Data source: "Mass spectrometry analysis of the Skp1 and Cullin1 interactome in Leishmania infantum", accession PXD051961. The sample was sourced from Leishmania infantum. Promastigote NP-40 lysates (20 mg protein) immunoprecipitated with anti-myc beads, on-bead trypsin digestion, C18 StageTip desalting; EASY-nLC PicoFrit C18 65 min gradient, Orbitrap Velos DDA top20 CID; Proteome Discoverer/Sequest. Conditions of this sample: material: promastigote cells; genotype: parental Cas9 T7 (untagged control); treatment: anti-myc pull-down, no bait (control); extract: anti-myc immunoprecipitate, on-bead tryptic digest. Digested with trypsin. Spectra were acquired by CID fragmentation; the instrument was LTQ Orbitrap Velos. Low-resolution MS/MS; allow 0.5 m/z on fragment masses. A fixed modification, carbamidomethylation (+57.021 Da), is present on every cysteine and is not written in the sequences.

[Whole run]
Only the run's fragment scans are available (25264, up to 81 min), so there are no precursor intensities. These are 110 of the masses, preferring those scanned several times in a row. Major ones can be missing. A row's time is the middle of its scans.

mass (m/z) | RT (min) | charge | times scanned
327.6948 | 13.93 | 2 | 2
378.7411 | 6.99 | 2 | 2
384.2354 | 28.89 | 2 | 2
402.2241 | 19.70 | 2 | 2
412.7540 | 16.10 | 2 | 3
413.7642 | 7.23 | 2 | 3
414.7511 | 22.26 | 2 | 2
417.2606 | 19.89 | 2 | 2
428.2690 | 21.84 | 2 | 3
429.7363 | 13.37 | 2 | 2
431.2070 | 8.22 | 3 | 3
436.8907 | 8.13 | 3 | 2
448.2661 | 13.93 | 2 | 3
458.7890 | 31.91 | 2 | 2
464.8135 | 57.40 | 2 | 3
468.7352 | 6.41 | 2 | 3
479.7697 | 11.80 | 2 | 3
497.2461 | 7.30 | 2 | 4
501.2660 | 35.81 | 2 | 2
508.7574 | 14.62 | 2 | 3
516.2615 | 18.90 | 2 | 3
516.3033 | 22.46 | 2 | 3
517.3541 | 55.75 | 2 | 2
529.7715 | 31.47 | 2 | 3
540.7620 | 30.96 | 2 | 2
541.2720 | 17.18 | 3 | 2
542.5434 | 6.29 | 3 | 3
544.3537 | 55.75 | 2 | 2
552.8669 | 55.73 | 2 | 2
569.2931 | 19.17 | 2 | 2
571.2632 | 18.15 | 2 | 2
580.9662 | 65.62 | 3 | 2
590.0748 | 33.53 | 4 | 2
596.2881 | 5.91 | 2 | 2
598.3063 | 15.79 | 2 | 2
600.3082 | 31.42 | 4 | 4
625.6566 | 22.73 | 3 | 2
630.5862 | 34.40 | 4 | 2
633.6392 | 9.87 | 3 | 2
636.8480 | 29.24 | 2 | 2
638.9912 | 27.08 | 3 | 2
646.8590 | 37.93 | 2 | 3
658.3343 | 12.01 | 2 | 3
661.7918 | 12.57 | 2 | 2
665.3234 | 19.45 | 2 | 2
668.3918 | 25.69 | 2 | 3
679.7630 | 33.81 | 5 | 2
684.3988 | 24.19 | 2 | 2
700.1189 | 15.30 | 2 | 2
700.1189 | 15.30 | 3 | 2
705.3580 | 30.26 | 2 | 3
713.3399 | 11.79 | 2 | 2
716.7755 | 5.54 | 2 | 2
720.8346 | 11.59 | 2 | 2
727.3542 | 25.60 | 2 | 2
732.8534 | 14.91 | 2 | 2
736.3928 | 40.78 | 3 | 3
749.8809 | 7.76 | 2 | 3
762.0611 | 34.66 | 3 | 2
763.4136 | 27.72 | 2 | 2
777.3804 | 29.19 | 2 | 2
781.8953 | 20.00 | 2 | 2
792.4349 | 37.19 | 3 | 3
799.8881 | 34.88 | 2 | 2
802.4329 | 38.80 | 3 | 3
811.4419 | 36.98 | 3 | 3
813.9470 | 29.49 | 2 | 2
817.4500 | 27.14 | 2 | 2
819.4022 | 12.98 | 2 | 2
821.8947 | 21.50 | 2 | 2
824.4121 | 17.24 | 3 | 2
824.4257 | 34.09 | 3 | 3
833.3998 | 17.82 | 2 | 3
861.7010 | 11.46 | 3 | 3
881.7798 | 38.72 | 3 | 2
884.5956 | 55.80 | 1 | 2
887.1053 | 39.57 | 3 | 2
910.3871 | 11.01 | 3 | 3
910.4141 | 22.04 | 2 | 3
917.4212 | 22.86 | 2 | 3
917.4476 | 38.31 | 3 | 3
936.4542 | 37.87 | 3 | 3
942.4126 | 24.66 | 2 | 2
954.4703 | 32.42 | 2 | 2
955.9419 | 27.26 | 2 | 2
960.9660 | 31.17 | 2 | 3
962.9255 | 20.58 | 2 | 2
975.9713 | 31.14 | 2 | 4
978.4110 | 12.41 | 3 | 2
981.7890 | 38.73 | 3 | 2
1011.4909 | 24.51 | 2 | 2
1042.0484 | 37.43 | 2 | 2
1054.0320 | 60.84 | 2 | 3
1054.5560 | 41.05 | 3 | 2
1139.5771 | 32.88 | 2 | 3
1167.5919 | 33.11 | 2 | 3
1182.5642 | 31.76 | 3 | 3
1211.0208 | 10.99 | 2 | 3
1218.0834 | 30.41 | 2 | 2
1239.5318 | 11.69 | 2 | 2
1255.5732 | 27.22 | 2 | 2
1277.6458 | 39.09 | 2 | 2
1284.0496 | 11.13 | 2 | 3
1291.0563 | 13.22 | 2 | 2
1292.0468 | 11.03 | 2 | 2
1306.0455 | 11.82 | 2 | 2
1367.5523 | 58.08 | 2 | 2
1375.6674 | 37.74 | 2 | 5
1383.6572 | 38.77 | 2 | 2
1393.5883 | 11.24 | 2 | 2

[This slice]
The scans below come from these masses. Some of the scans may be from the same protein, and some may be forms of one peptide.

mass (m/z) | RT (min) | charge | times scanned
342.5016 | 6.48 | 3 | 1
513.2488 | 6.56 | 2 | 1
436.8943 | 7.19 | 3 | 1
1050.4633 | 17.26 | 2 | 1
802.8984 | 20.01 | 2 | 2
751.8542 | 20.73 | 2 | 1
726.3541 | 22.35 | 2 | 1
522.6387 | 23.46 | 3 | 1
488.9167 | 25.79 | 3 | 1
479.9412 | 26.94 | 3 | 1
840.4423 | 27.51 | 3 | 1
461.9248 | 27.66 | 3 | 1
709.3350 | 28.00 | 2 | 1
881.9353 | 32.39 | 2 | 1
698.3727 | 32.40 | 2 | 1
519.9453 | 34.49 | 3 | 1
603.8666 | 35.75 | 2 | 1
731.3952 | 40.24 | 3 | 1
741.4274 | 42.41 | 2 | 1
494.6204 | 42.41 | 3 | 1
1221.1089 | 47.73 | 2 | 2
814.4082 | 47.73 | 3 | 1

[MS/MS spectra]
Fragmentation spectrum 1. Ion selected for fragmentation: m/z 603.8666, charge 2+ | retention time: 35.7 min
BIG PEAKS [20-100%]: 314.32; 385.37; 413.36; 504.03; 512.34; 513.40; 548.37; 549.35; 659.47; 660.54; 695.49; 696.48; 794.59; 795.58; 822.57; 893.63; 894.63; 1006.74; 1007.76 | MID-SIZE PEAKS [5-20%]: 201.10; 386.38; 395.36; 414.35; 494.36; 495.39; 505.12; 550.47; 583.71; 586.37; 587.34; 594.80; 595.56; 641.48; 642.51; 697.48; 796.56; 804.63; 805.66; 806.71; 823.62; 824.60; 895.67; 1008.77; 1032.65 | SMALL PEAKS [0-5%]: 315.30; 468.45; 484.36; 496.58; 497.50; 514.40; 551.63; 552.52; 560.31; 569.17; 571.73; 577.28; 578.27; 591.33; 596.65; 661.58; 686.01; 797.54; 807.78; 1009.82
Plausible peptides: {"TVLVVFYPLR": "almost certain"}
Protein: 40S ribosomal protein S7 (LINF_010009200, A0A6L0WGP7)
Identified fragments: 385.37 y3, 548.37 y4, 695.49 y5, 794.59 y6, 893.63 y7, 1006.74 y8, 504.03 y8++, 201.10 b2, 314.32 b3, 413.36 b4, 512.34 b5, 659.47 b6, 822.57 b7, 1032.65 b9, 395.36 b4-H2O, 494.36 b5-H2O, 641.48 b6-H2O, 804.63 b7-H2O, 484.36 a5, 594.80 precursor-H2O++, 386.38 y3 13C, 414.35 b4 13C, 549.35 y4 13C, 660.54 b6 13C, 696.48 y5 13C, 823.62 b7 13C, 894.63 y7 13C, 1007.76 y8 13C

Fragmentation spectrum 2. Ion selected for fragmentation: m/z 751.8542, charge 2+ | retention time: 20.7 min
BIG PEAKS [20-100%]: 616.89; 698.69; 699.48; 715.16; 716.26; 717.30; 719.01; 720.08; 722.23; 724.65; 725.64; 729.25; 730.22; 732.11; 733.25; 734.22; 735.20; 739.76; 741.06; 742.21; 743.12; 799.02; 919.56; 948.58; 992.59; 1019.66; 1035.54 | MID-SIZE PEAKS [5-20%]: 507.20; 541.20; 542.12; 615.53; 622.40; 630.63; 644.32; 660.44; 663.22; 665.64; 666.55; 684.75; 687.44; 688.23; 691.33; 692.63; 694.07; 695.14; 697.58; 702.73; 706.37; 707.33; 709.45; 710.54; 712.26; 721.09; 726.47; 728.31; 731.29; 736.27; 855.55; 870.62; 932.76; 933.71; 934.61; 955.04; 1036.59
Plausible peptides: {"APADLSSYESTYAK": "highly likely"}
Protein: Microtubule-associated_protein_-_putative (LINF_050008800, A0A6L0WK02)
Identified fragments: 948.58 y8, 1035.54 y9, 1036.59 y9 13C

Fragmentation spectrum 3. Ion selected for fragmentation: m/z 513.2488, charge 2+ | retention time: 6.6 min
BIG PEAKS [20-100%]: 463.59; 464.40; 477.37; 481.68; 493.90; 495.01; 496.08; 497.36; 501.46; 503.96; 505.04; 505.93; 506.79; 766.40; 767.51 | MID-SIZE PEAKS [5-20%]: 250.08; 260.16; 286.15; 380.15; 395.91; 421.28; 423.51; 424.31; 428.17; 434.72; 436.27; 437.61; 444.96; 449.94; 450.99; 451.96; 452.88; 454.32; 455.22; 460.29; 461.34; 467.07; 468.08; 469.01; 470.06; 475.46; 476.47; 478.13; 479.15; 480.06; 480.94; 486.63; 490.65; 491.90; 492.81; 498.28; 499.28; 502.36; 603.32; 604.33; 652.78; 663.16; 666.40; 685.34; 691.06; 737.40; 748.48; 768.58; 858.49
Plausible peptides: {"VCYVYHGK": "highly likely"}
Protein: Ribosomal_protein_l35a_-_putative (LINF_100005600, A0A6L0XP56)
Identified fragments: 603.32 y5, 766.40 y6, 463.59 y7++, 260.16 b2, 685.34 b5, 767.51 y6 13C

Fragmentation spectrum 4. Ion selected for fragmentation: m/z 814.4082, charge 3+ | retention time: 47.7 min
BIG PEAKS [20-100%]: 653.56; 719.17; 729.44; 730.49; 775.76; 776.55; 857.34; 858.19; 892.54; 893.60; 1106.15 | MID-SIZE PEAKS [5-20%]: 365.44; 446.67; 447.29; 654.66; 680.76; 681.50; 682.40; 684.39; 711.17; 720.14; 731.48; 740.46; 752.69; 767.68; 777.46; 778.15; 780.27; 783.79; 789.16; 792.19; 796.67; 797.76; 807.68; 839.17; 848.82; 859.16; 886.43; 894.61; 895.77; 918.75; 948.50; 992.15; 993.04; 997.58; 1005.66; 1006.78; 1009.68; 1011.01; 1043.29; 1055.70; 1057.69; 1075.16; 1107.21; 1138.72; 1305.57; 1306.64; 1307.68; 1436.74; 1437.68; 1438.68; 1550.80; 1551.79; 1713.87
Plausible peptides: {"TSTAVFENILNDMIYPSDVVGR": "about even"}
Protein: 40S ribosomal protein S7 (LINF_010009200, A0A6L0WGP7), if the peptide is right
Identified fragments: 729.44 y7, 365.44 y7++, 892.54 y8, 446.67 y8++, 1005.66 y9, 796.67 y14++, 1305.57 b12, 653.56 b12++, 1436.74 b13, 719.17 b13++, 775.76 b14++, 857.34 b15++, 1006.78 b18++, 997.58 b18-H2O++, 1437.68 b13 13C

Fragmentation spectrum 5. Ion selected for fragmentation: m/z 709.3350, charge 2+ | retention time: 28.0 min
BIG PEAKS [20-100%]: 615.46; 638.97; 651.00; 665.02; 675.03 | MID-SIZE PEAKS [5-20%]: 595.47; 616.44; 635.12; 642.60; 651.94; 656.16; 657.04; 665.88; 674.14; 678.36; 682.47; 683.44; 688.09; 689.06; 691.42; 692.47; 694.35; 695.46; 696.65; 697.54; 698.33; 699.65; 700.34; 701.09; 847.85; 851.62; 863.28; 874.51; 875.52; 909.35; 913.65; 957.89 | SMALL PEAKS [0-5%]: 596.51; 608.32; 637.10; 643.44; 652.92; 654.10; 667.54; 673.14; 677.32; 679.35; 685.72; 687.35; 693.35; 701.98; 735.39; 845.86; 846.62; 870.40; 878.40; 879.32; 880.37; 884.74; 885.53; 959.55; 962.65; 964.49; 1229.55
Plausible peptides: {"DITEYLQNHDVA": "highly likely"}
Protein: Adenylate_kinase_-_putative (LINF_210020600, A0A6L0XFM2)
Identified fragments: 683.44 y6, 735.39 b6, 863.28 b7, 1229.55 b10, 615.46 b10++, 665.02 b11++, 700.34 precursor-H2O++

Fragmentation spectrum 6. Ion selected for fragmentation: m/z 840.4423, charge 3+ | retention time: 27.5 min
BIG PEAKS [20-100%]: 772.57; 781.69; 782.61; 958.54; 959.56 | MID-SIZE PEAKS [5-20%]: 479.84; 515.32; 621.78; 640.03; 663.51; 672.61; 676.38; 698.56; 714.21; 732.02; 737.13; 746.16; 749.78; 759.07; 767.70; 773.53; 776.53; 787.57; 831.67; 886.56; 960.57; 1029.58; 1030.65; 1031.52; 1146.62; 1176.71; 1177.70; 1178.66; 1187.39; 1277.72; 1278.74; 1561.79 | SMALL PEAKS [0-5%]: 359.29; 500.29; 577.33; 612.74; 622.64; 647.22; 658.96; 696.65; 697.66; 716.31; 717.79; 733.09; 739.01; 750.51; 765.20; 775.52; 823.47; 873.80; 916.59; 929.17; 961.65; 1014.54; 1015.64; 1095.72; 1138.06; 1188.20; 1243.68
Plausible peptides: {"VETGIM(ox)KPGDVVTFAPANVTTEVK": "almost certain"}
Protein: Elongation factor 1-alpha (LINJ_17_0110, E9AGP5)
Identified fragments: 577.33 y5, 676.38 y6, 958.54 y9, 479.84 y9++, 1029.58 y10, 515.32 y10++, 1176.71 y11, 1277.72 y12, 1095.72 y21++, 500.29 b5, 647.22 b6, 775.52 b7, 621.78 b12++, 672.61 b13++, 746.16 b14++, 1561.79 b15, 781.69 b15++, 737.13 b14-H2O++, 772.57 b15-H2O++, 959.56 y9 13C, 1030.65 y10 13C, 1177.70 y11 13C, 1278.74 y12 13C

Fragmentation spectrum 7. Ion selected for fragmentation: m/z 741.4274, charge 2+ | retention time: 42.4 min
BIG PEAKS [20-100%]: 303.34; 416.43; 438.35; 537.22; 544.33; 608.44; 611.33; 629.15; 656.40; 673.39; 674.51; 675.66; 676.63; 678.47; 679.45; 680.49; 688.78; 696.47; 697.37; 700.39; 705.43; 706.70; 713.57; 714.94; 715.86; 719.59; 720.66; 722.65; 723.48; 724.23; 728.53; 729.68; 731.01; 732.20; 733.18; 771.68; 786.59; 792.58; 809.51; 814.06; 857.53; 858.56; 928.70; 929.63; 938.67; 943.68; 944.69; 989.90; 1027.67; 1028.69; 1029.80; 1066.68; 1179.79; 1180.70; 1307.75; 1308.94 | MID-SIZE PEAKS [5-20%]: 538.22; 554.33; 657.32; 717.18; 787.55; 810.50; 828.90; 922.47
Plausible peptides: {"GIANVVAALEQLQR": "almost certain"}
Protein: Trifunctional_enzyme_alpha_subunit_-_mitochondrial_precursor-like_protein (LINF_260020500, A0A6L0XL90)
Identified fragments: 303.34 y2, 416.43 y3, 544.33 y4, 673.39 y5, 786.59 y6, 857.53 y7, 928.70 y8, 1027.67 y9, 554.33 b6, 696.47 b8, 809.51 b9, 938.67 b10, 1066.68 b11, 1179.79 b12, 1307.75 b13, 438.35 b5-NH3, 608.44 b7-NH3, 678.47 b8-H2O, 792.58 b9-NH3, 656.40 y5-NH3 or y12++, 732.20 precursor-H2O++, 674.51 y5 13C, 787.55 y6 13C, 810.50 b9 13C, 858.56 y7 13C, 929.63 y8 13C, 1028.69 y9 13C, 1180.70 b12 13C, 1308.94 b13 13C

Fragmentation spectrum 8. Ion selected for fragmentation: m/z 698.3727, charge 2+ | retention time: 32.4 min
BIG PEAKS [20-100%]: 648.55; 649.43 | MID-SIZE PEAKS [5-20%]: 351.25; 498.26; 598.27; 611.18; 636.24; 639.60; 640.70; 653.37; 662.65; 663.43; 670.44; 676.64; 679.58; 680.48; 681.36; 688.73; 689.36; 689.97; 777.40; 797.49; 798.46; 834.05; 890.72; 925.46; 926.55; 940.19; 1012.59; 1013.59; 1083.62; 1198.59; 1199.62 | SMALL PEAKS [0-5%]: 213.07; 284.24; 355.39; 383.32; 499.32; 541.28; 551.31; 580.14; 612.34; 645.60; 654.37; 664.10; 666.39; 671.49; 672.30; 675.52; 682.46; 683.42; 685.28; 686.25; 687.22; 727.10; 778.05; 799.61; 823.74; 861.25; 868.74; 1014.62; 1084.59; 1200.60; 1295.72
Plausible peptides: {"LPTADTSVLWHR": "about even"}
Protein: Hypothetical_protein_-_conserved (LINF_150006800, A0A6L0WT20), if the peptide is right
Identified fragments: 611.18 y4, 797.49 y6, 383.32 b4, 284.24 a3, 355.39 a4, 689.36 precursor-H2O++, 612.34 y4 13C, 798.46 y6 13C

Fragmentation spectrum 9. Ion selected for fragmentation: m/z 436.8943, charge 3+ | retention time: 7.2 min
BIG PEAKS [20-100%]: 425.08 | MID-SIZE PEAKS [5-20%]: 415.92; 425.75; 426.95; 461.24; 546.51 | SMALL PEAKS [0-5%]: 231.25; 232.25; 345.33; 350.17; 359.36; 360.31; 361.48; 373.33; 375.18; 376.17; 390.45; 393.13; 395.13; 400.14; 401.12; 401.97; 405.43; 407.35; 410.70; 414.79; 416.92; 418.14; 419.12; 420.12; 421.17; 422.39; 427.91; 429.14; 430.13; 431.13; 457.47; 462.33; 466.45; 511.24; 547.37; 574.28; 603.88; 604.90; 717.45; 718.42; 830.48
Plausible peptides: {"ESGNHPLLTGQR": "highly likely"}
Protein: H(+)-transporting two-sector ATPase (LINF_340044200, A0A6L0XQX9)
Identified fragments: 461.24 y4, 231.25 y4++, 425.08 b8++, 830.48 b8-H2O, 415.92 b8-H2O++, 462.33 y4 13C

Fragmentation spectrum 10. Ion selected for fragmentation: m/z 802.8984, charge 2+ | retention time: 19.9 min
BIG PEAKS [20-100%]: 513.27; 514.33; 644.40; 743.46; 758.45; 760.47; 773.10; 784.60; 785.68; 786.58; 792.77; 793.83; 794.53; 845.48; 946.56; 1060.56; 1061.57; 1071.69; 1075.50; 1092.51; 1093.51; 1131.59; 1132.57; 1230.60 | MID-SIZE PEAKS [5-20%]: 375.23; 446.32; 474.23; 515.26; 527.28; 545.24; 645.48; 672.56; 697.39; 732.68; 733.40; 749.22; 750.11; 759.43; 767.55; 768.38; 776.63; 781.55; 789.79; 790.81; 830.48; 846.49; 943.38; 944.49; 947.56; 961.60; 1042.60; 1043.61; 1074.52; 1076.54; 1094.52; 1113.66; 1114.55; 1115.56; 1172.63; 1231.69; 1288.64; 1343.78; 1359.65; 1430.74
Plausible peptides: {"TCLVANTSNMPVAAR": "almost certain"}
Protein: H(+)-transporting two-sector ATPase (LINF_340044200, A0A6L0XQX9)
Identified fragments: 513.27 y5, 644.40 y6, 758.45 y7, 845.48 y8, 946.56 y9, 1060.56 y10, 1131.59 y11, 1230.60 y12, 1343.78 y13, 672.56 y13++, 375.23 b3, 474.23 b4, 545.24 b5, 760.47 b7, 961.60 b9, 1092.51 b10, 1288.64 b12, 1359.65 b13, 1430.74 b14, 1042.60 y10-H2O, 1114.55 y11-NH3, 527.28 b5-H2O, 830.48 b8-NH3, 943.38 b9-H2O, 1074.52 b10-H2O, 1075.50 b10-NH3, 1172.63 b11-NH3, 446.32 a4, 743.46 b7-NH3 or y14-H2O++, 793.83 precursor-H2O++, 514.33 y5 13C, 645.48 y6 13C, 759.43 y7 13C, 846.49 y8 13C, 947.56 y9 13C, 1061.57 y10 13C, 1076.54 b10-NH3 13C, 1093.51 b10 13C, 1115.56 y11-NH3 13C, 1132.57 y11 13C, 1231.69 y12 13C

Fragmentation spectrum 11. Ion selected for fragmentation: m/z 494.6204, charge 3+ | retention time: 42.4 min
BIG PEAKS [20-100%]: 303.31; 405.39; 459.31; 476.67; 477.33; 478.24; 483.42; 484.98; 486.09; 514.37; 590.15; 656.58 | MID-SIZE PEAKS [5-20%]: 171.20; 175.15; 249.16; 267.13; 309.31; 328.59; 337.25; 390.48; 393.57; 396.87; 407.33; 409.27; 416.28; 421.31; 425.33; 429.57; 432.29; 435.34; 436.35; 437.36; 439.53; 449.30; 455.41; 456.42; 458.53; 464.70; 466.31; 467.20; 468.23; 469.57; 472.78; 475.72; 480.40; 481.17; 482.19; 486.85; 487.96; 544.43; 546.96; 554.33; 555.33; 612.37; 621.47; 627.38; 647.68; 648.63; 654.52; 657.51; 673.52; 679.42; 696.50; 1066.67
Same neutral mass as scan 7, in a different charge state and at about the same time. Shared peaks include scan 7's b8, b11, y2, y3, y4 and y5.
Plausible peptides: {"GIANVVAALEQLQR": "almost certain"}
Protein: Trifunctional_enzyme_alpha_subunit_-_mitochondrial_precursor-like_protein (LINF_260020500, A0A6L0XL90)
Identified fragments: 175.15 y1, 303.31 y2, 416.28 y3, 544.43 y4, 673.52 y5, 337.25 y5++, 429.57 y7++, 514.37 y9++, 656.58 y12++, 171.20 b2, 455.41 b5, 696.50 b8, 405.39 b9++, 1066.67 b11, 590.15 b12++, 654.52 b13++, 437.36 b5-H2O

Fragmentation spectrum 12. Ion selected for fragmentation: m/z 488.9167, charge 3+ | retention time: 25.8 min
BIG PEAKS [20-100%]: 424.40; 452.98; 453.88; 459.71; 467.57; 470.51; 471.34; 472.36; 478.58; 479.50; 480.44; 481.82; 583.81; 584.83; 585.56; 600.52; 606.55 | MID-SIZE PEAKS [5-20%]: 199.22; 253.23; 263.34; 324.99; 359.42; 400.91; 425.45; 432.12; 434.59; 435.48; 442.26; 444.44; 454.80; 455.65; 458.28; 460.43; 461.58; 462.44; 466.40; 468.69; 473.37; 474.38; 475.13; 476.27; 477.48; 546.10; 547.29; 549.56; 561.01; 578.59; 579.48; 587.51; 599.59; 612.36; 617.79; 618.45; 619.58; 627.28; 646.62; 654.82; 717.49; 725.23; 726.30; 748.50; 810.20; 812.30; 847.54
Plausible peptides: {"VGDYVDVVADSAVR": "highly likely"}
Protein: 60S_ribosomal_protein_L21_-_putative (LINF_160009700, A0A6L0X5K4)
Identified fragments: 432.12 y4, 547.29 y5, 618.45 y6, 717.49 y7, 359.42 y7++, 466.40 y9++, 654.82 y12++, 748.50 b7, 847.54 b8, 424.40 b8++, 459.71 b9++, 561.01 b11++, 587.51 b12-H2O++

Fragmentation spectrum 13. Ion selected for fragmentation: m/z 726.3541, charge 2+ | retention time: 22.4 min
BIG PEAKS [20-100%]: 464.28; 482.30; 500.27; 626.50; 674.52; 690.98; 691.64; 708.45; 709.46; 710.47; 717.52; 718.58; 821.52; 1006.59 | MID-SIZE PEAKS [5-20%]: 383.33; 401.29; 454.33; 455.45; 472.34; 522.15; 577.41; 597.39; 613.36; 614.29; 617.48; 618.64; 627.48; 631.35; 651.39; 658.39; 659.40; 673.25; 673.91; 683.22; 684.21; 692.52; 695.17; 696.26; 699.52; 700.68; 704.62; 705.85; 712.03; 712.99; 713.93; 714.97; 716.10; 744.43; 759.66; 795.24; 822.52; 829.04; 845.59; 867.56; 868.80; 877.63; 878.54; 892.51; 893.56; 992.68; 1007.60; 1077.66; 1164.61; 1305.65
Plausible peptides: {"AESSANALGEEFVK": "almost certain"}
Protein: Trifunctional_enzyme_alpha_subunit_-_mitochondrial_precursor-like_protein (LINF_260020500, A0A6L0XL90)
Identified fragments: 651.39 y5, 708.45 y6, 821.52 y7, 892.51 y8, 1006.59 y9, 1077.66 y10, 1164.61 y11, 626.50 y12++, 690.98 y13++, 631.35 b7, 744.43 b8, 1305.65 b13, 617.48 y12-H2O++, 613.36 b7-H2O, 614.29 b7-NH3, 717.52 precursor-H2O++, 709.46 y6 13C, 822.52 y7 13C, 893.56 y8 13C, 1007.60 y9 13C

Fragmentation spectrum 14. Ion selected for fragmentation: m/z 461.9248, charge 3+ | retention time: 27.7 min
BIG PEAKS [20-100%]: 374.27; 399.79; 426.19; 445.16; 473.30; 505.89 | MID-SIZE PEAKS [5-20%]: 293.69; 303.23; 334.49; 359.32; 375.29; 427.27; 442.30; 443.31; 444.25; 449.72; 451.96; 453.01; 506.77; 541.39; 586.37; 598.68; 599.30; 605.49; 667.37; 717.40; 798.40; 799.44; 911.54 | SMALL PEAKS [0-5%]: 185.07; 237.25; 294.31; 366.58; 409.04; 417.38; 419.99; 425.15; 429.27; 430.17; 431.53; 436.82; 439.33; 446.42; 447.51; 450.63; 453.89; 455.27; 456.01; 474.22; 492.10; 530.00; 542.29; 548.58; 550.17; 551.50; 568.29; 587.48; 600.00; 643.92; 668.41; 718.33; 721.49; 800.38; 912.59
Plausible peptides: {"HPGYLVMLVAQR": "almost certain"}
Protein: 40S ribosomal protein S7 (LINF_010009200, A0A6L0WGP7)
Identified fragments: 303.23 y2, 374.27 y3, 473.30 y4, 586.37 y5, 717.40 y6, 359.32 y6++, 568.29 b5, 667.37 b6, 798.40 b7, 399.79 b7++, 911.54 b8, 505.89 b9++, 541.39 b10++, 375.29 y3 13C, 474.22 y4 13C, 587.48 y5 13C, 668.41 b6 13C, 718.33 y6 13C

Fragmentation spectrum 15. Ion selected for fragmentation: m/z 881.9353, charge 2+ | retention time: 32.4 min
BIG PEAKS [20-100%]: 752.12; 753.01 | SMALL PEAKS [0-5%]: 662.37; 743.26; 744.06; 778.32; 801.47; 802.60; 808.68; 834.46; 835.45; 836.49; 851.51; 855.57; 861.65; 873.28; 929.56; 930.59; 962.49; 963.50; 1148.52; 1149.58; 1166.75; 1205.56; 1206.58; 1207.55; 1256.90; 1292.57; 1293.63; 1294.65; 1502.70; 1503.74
Plausible peptides: {"FIPISGWQGDNMIER": "almost certain"}
Protein: Elongation factor 1-alpha (LINJ_17_0110, E9AGP5)
Identified fragments: 662.37 y5, 834.46 y7, 962.49 y8, 1148.52 y9, 1205.56 y10, 1292.57 y11, 1502.70 y13, 752.12 y13++, 801.47 b7, 929.56 b8, 802.60 b7 13C, 835.45 y7 13C, 963.50 y8 13C, 1149.58 y9 13C, 1206.58 y10 13C, 1293.63 y11 13C, 1503.74 y13 13C

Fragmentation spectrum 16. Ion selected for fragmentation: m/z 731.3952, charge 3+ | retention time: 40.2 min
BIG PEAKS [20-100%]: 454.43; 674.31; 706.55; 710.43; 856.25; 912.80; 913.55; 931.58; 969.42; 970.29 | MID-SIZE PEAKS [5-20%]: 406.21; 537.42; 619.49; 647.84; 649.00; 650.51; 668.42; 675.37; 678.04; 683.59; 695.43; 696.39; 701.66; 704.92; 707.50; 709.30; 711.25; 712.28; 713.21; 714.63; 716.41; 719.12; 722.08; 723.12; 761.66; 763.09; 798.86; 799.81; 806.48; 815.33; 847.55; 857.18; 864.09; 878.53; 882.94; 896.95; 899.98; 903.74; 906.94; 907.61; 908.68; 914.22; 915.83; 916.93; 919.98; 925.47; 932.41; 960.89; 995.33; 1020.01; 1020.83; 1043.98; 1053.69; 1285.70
Plausible peptides: {"GPTLLDALDM(ox)LEPPVRPVDK": "almost certain"}
Protein: Elongation factor 1-alpha (LINJ_17_0110, E9AGP5)
Identified fragments: 454.43 y8++, 706.55 y12++, 763.09 y13++, 798.86 y14++, 856.25 y15++, 912.80 y16++, 969.42 y17++, 1020.01 y18++, 668.42 b7, 1285.70 b12, 695.43 y6-H2O, 696.39 y6-NH3, 878.53 b9-H2O

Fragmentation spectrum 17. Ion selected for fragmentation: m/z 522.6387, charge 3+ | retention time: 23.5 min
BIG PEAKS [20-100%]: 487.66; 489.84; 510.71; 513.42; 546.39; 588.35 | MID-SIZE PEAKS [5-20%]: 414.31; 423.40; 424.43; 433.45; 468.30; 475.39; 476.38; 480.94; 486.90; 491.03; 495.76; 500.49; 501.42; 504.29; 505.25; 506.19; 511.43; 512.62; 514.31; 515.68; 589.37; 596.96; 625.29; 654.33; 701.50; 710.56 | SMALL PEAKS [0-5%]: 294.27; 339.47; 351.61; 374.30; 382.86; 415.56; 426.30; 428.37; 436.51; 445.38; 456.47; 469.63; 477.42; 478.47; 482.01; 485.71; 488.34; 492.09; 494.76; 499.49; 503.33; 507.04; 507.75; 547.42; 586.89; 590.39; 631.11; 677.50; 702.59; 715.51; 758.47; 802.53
Plausible peptides: {"KHGAPSVSTILTNIK": "almost certain"}
Protein: 60S_ribosomal_protein_L21_-_putative (LINF_160009700, A0A6L0X5K4)
Identified fragments: 475.39 y4, 588.35 y5, 701.50 y6, 802.53 y7, 677.50 b7, 433.45 b9++, 489.84 b10++, 546.39 b11++, 596.96 b12++, 480.94 b10-H2O++, 476.38 y4 13C, 589.37 y5 13C, 702.59 y6 13C

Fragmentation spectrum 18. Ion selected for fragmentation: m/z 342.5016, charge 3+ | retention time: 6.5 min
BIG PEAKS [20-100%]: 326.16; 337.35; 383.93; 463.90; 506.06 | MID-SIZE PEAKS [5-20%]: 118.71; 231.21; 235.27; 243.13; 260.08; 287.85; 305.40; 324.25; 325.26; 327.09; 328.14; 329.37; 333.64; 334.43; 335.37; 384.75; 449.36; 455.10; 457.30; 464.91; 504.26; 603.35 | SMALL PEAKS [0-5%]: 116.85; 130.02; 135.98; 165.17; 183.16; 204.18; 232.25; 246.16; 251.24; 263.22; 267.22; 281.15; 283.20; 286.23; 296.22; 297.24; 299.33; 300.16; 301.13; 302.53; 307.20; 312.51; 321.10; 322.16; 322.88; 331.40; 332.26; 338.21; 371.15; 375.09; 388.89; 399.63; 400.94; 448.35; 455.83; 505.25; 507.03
The same neutral mass as scan 3, at another charge and at about the same time. Recurring here: scan 3's b2, y5 and y7++.
Plausible peptides: {"VCYVYHGK": "almost certain"}
Protein: Ribosomal_protein_l35a_-_putative (LINF_100005600, A0A6L0XP56)
Identified fragments: 204.18 y2, 504.26 y4, 603.35 y5, 383.93 y6++, 463.90 y7++, 260.08 b2, 324.25 y3-NH3, 334.43 b5-H2O++, 135.98 imm. Y, 505.25 y4 13C

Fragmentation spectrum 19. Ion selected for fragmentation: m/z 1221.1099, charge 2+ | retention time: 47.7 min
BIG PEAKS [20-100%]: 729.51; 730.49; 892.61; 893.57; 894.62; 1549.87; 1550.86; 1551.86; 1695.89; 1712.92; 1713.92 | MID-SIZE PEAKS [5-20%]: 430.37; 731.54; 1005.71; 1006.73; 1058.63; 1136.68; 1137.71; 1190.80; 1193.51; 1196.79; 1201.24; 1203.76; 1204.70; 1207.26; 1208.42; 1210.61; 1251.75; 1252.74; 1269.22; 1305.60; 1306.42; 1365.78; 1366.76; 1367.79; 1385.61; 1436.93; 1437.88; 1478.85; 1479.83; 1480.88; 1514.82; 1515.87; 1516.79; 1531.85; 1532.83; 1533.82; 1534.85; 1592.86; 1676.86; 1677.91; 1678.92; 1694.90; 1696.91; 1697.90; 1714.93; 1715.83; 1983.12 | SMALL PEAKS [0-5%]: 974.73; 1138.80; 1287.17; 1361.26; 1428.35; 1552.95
Plausible peptides: {"TSTAVFENILNDMIYPSDVVGR": "highly likely"}
Protein: 40S ribosomal protein S7 (LINF_010009200, A0A6L0WGP7)
Identified fragments: 430.37 y4, 729.51 y7, 892.61 y8, 1005.71 y9, 1136.68 y10, 1251.75 y11, 1365.78 y12, 1478.85 y13, 1190.80 b11, 1305.60 b12, 1436.93 b13, 1549.87 b14, 1712.92 b15, 1058.63 b10-H2O, 1531.85 b14-H2O, 1532.83 b14-NH3, 1694.90 b15-H2O, 1695.89 b15-NH3, 730.49 y7 13C, 1006.73 y9 13C, 1306.42 b12 13C, 1366.76 y12 13C, 1479.83 y13 13C, 1533.82 b14-NH3 13C, 1696.91 b15-NH3 13C

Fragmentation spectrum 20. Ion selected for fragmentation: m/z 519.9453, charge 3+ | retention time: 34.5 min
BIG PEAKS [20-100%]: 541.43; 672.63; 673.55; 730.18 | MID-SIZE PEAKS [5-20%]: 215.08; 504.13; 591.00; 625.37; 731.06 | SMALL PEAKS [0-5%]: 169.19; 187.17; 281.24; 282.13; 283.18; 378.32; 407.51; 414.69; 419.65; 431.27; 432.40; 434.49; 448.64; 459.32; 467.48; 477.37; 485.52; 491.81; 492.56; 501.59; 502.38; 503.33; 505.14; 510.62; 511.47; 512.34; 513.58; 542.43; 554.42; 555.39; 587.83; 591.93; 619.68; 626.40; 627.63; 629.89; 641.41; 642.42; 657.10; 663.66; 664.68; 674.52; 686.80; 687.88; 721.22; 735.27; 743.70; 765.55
Plausible peptides: {"VDYVVDLLDLHEK": "almost certain"}
Protein: ATP-binding_cassette_subfamily_A_-_member_1_-_putative (LINF_290011200, A0A6L0XNI8)
Identified fragments: 434.49 y7++, 541.43 y9++, 591.00 y10++, 672.63 y11++, 730.18 y12++, 215.08 b2

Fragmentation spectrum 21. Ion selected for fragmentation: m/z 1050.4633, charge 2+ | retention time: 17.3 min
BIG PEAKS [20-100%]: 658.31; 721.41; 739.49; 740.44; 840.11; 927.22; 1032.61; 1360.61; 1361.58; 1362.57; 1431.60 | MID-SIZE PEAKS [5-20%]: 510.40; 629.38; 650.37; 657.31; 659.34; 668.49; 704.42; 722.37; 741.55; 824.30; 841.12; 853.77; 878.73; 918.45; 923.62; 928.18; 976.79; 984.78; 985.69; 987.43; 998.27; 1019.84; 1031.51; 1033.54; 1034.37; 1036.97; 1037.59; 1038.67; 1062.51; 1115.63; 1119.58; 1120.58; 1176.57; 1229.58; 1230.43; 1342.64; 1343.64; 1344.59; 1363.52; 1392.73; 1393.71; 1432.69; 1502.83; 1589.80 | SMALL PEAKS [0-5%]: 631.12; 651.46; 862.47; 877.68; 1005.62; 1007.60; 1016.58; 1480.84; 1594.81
Plausible peptides: {"SHLTASAAPSGGPSGNSDEEDL isolated at M+1": "almost certain"}
Protein: Protein disulfide-isomerase (LINF_360081500, A0A6L0XUN7)
Identified fragments: 1062.51 y10, 1119.58 y11, 1176.57 y12, 1360.61 y14, 1431.60 y15, 1502.83 y16, 1589.80 y17, 510.40 b5, 668.49 b7, 739.49 b8, 923.62 b10, 1037.59 b12, 1392.73 b16, 1594.81 b18, 927.22 b20++, 1342.64 y14-H2O, 650.37 b7-H2O, 721.41 b8-H2O, 722.37 b8-H2O 13C, 740.44 b8 13C, 1038.67 b12 13C, 1361.58 y14 13C, 1393.71 b16 13C, 1432.69 y15 13C

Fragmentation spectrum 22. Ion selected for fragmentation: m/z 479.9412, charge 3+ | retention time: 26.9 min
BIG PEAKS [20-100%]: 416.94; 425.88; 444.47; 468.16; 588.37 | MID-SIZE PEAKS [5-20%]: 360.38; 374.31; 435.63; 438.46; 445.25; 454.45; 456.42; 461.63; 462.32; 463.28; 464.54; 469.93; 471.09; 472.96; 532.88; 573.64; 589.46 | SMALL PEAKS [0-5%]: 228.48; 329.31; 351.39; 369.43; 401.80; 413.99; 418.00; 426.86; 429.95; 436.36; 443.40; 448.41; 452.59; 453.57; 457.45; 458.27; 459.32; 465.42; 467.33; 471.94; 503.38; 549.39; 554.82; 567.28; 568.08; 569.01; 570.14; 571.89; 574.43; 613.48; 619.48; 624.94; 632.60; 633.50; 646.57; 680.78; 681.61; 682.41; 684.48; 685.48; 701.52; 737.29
Relative to scan 17, the neutral mass is about 128.09 Da lighter. The peaks in common include that scan's y5 and y6. Shifted by that mass, divided by the ion's charge: that scan's b7 to 549.39 (b6 here), b10++ to 425.88 (b9++ here), b12++ to 532.88 (b11++ here).
Plausible peptides: {"HGAPSVSTILTNIK": "almost certain"}
Protein: 60S_ribosomal_protein_L21_-_putative (LINF_160009700, A0A6L0X5K4)
Identified fragments: 374.31 y3, 588.37 y5, 701.52 y6, 549.39 b6, 737.29 b8, 425.88 b9++, 532.88 b11++, 360.38 b8-H2O++, 416.94 b9-H2O++, 589.46 y5 13C

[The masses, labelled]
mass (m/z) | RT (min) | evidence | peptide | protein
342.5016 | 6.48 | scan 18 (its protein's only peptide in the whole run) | VCYVYHGK | Ribosomal_protein_l35a_-_putative (A0A6L0XP56) (rests on one peptide)
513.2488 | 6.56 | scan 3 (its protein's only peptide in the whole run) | VCYVYHGK | Ribosomal_protein_l35a_-_putative (A0A6L0XP56) (rests on one peptide)
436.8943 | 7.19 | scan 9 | ESGNHPLLTGQR | H(+)-transporting two-sector ATPase (A0A6L0XQX9)
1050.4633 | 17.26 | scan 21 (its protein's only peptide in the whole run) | SHLTASAAPSGGPSGNSDEEDL isolated at M+1 | Protein disulfide-isomerase (A0A6L0XUN7) (rests on one peptide)
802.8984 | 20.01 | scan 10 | TCLVANTSNMPVAAR | H(+)-transporting two-sector ATPase (A0A6L0XQX9)
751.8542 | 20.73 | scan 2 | APADLSSYESTYAK | Microtubule-associated_protein_-_putative (A0A6L0WK02)
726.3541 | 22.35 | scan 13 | AESSANALGEEFVK | Trifunctional_enzyme_alpha_subunit_-_mitochondrial_precursor-like_protein (A0A6L0XL90)
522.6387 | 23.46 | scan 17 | KHGAPSVSTILTNIK | 60S_ribosomal_protein_L21_-_putative (A0A6L0X5K4)
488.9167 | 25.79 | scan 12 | VGDYVDVVADSAVR | 60S_ribosomal_protein_L21_-_putative (A0A6L0X5K4)
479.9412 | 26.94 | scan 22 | HGAPSVSTILTNIK | 60S_ribosomal_protein_L21_-_putative (A0A6L0X5K4)
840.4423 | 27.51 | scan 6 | VETGIM(ox)KPGDVVTFAPANVTTEVK | Elongation factor 1-alpha (E9AGP5)
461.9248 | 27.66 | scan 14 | HPGYLVMLVAQR | 40S ribosomal protein S7 (A0A6L0WGP7)
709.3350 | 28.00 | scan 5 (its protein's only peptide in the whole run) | DITEYLQNHDVA | Adenylate_kinase_-_putative (A0A6L0XFM2) (rests on one peptide)
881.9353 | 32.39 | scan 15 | FIPISGWQGDNMIER | Elongation factor 1-alpha (E9AGP5)
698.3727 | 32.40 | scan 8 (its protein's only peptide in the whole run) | LPTADTSVLWHR (uncertain) | Hypothetical_protein_-_conserved (A0A6L0WT20), if the peptide is right (rests on one peptide)
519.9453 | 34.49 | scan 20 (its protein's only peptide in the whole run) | VDYVVDLLDLHEK | ATP-binding_cassette_subfamily_A_-_member_1_-_putative (A0A6L0XNI8) (rests on one peptide)
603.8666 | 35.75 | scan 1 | TVLVVFYPLR | 40S ribosomal protein S7 (A0A6L0WGP7)
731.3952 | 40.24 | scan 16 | GPTLLDALDM(ox)LEPPVRPVDK | Elongation factor 1-alpha (E9AGP5)
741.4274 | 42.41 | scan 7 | GIANVVAALEQLQR | Trifunctional_enzyme_alpha_subunit_-_mitochondrial_precursor-like_protein (A0A6L0XL90)
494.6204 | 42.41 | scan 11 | GIANVVAALEQLQR | Trifunctional_enzyme_alpha_subunit_-_mitochondrial_precursor-like_protein (A0A6L0XL90)
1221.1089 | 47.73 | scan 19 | TSTAVFENILNDMIYPSDVVGR | 40S ribosomal protein S7 (A0A6L0WGP7)
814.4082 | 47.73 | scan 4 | TSTAVFENILNDMIYPSDVVGR (uncertain) | 40S ribosomal protein S7 (A0A6L0WGP7), if the peptide is right

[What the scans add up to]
- Scans 1, 14 and 19: 3 peptides of 40S ribosomal protein S7 (LINF_010009200, A0A6L0WGP7). These scans cover residues 60-69, 89-100 and 120-141 of its 200 residues. Scan 4 may belong here too.
- Scans 6, 15 and 16: 3 peptides of Elongation factor 1-alpha (LINJ_17_0110, E9AGP5). These scans cover residues 190-204, 213-232 and 255-278 of its 503 residues.
- Scans 7, 11 and 13: 2 peptides of Trifunctional_enzyme_alpha_subunit_-_mitochondrial_precursor-like_protein (LINF_260020500, A0A6L0XL90). These scans cover residues 4-17 and 670-683 of its 726 residues.
- Scans 9 and 10: 2 peptides of H(+)-transporting two-sector ATPase (LINF_340044200, A0A6L0XQX9). These scans cover residues 216-227 and 304-318 of its 610 residues.
- Scans 12, 17 and 22: 3 peptides of 60S_ribosomal_protein_L21_-_putative (LINF_160009700, A0A6L0X5K4). These scans cover residues 21-49 of its 159 residues.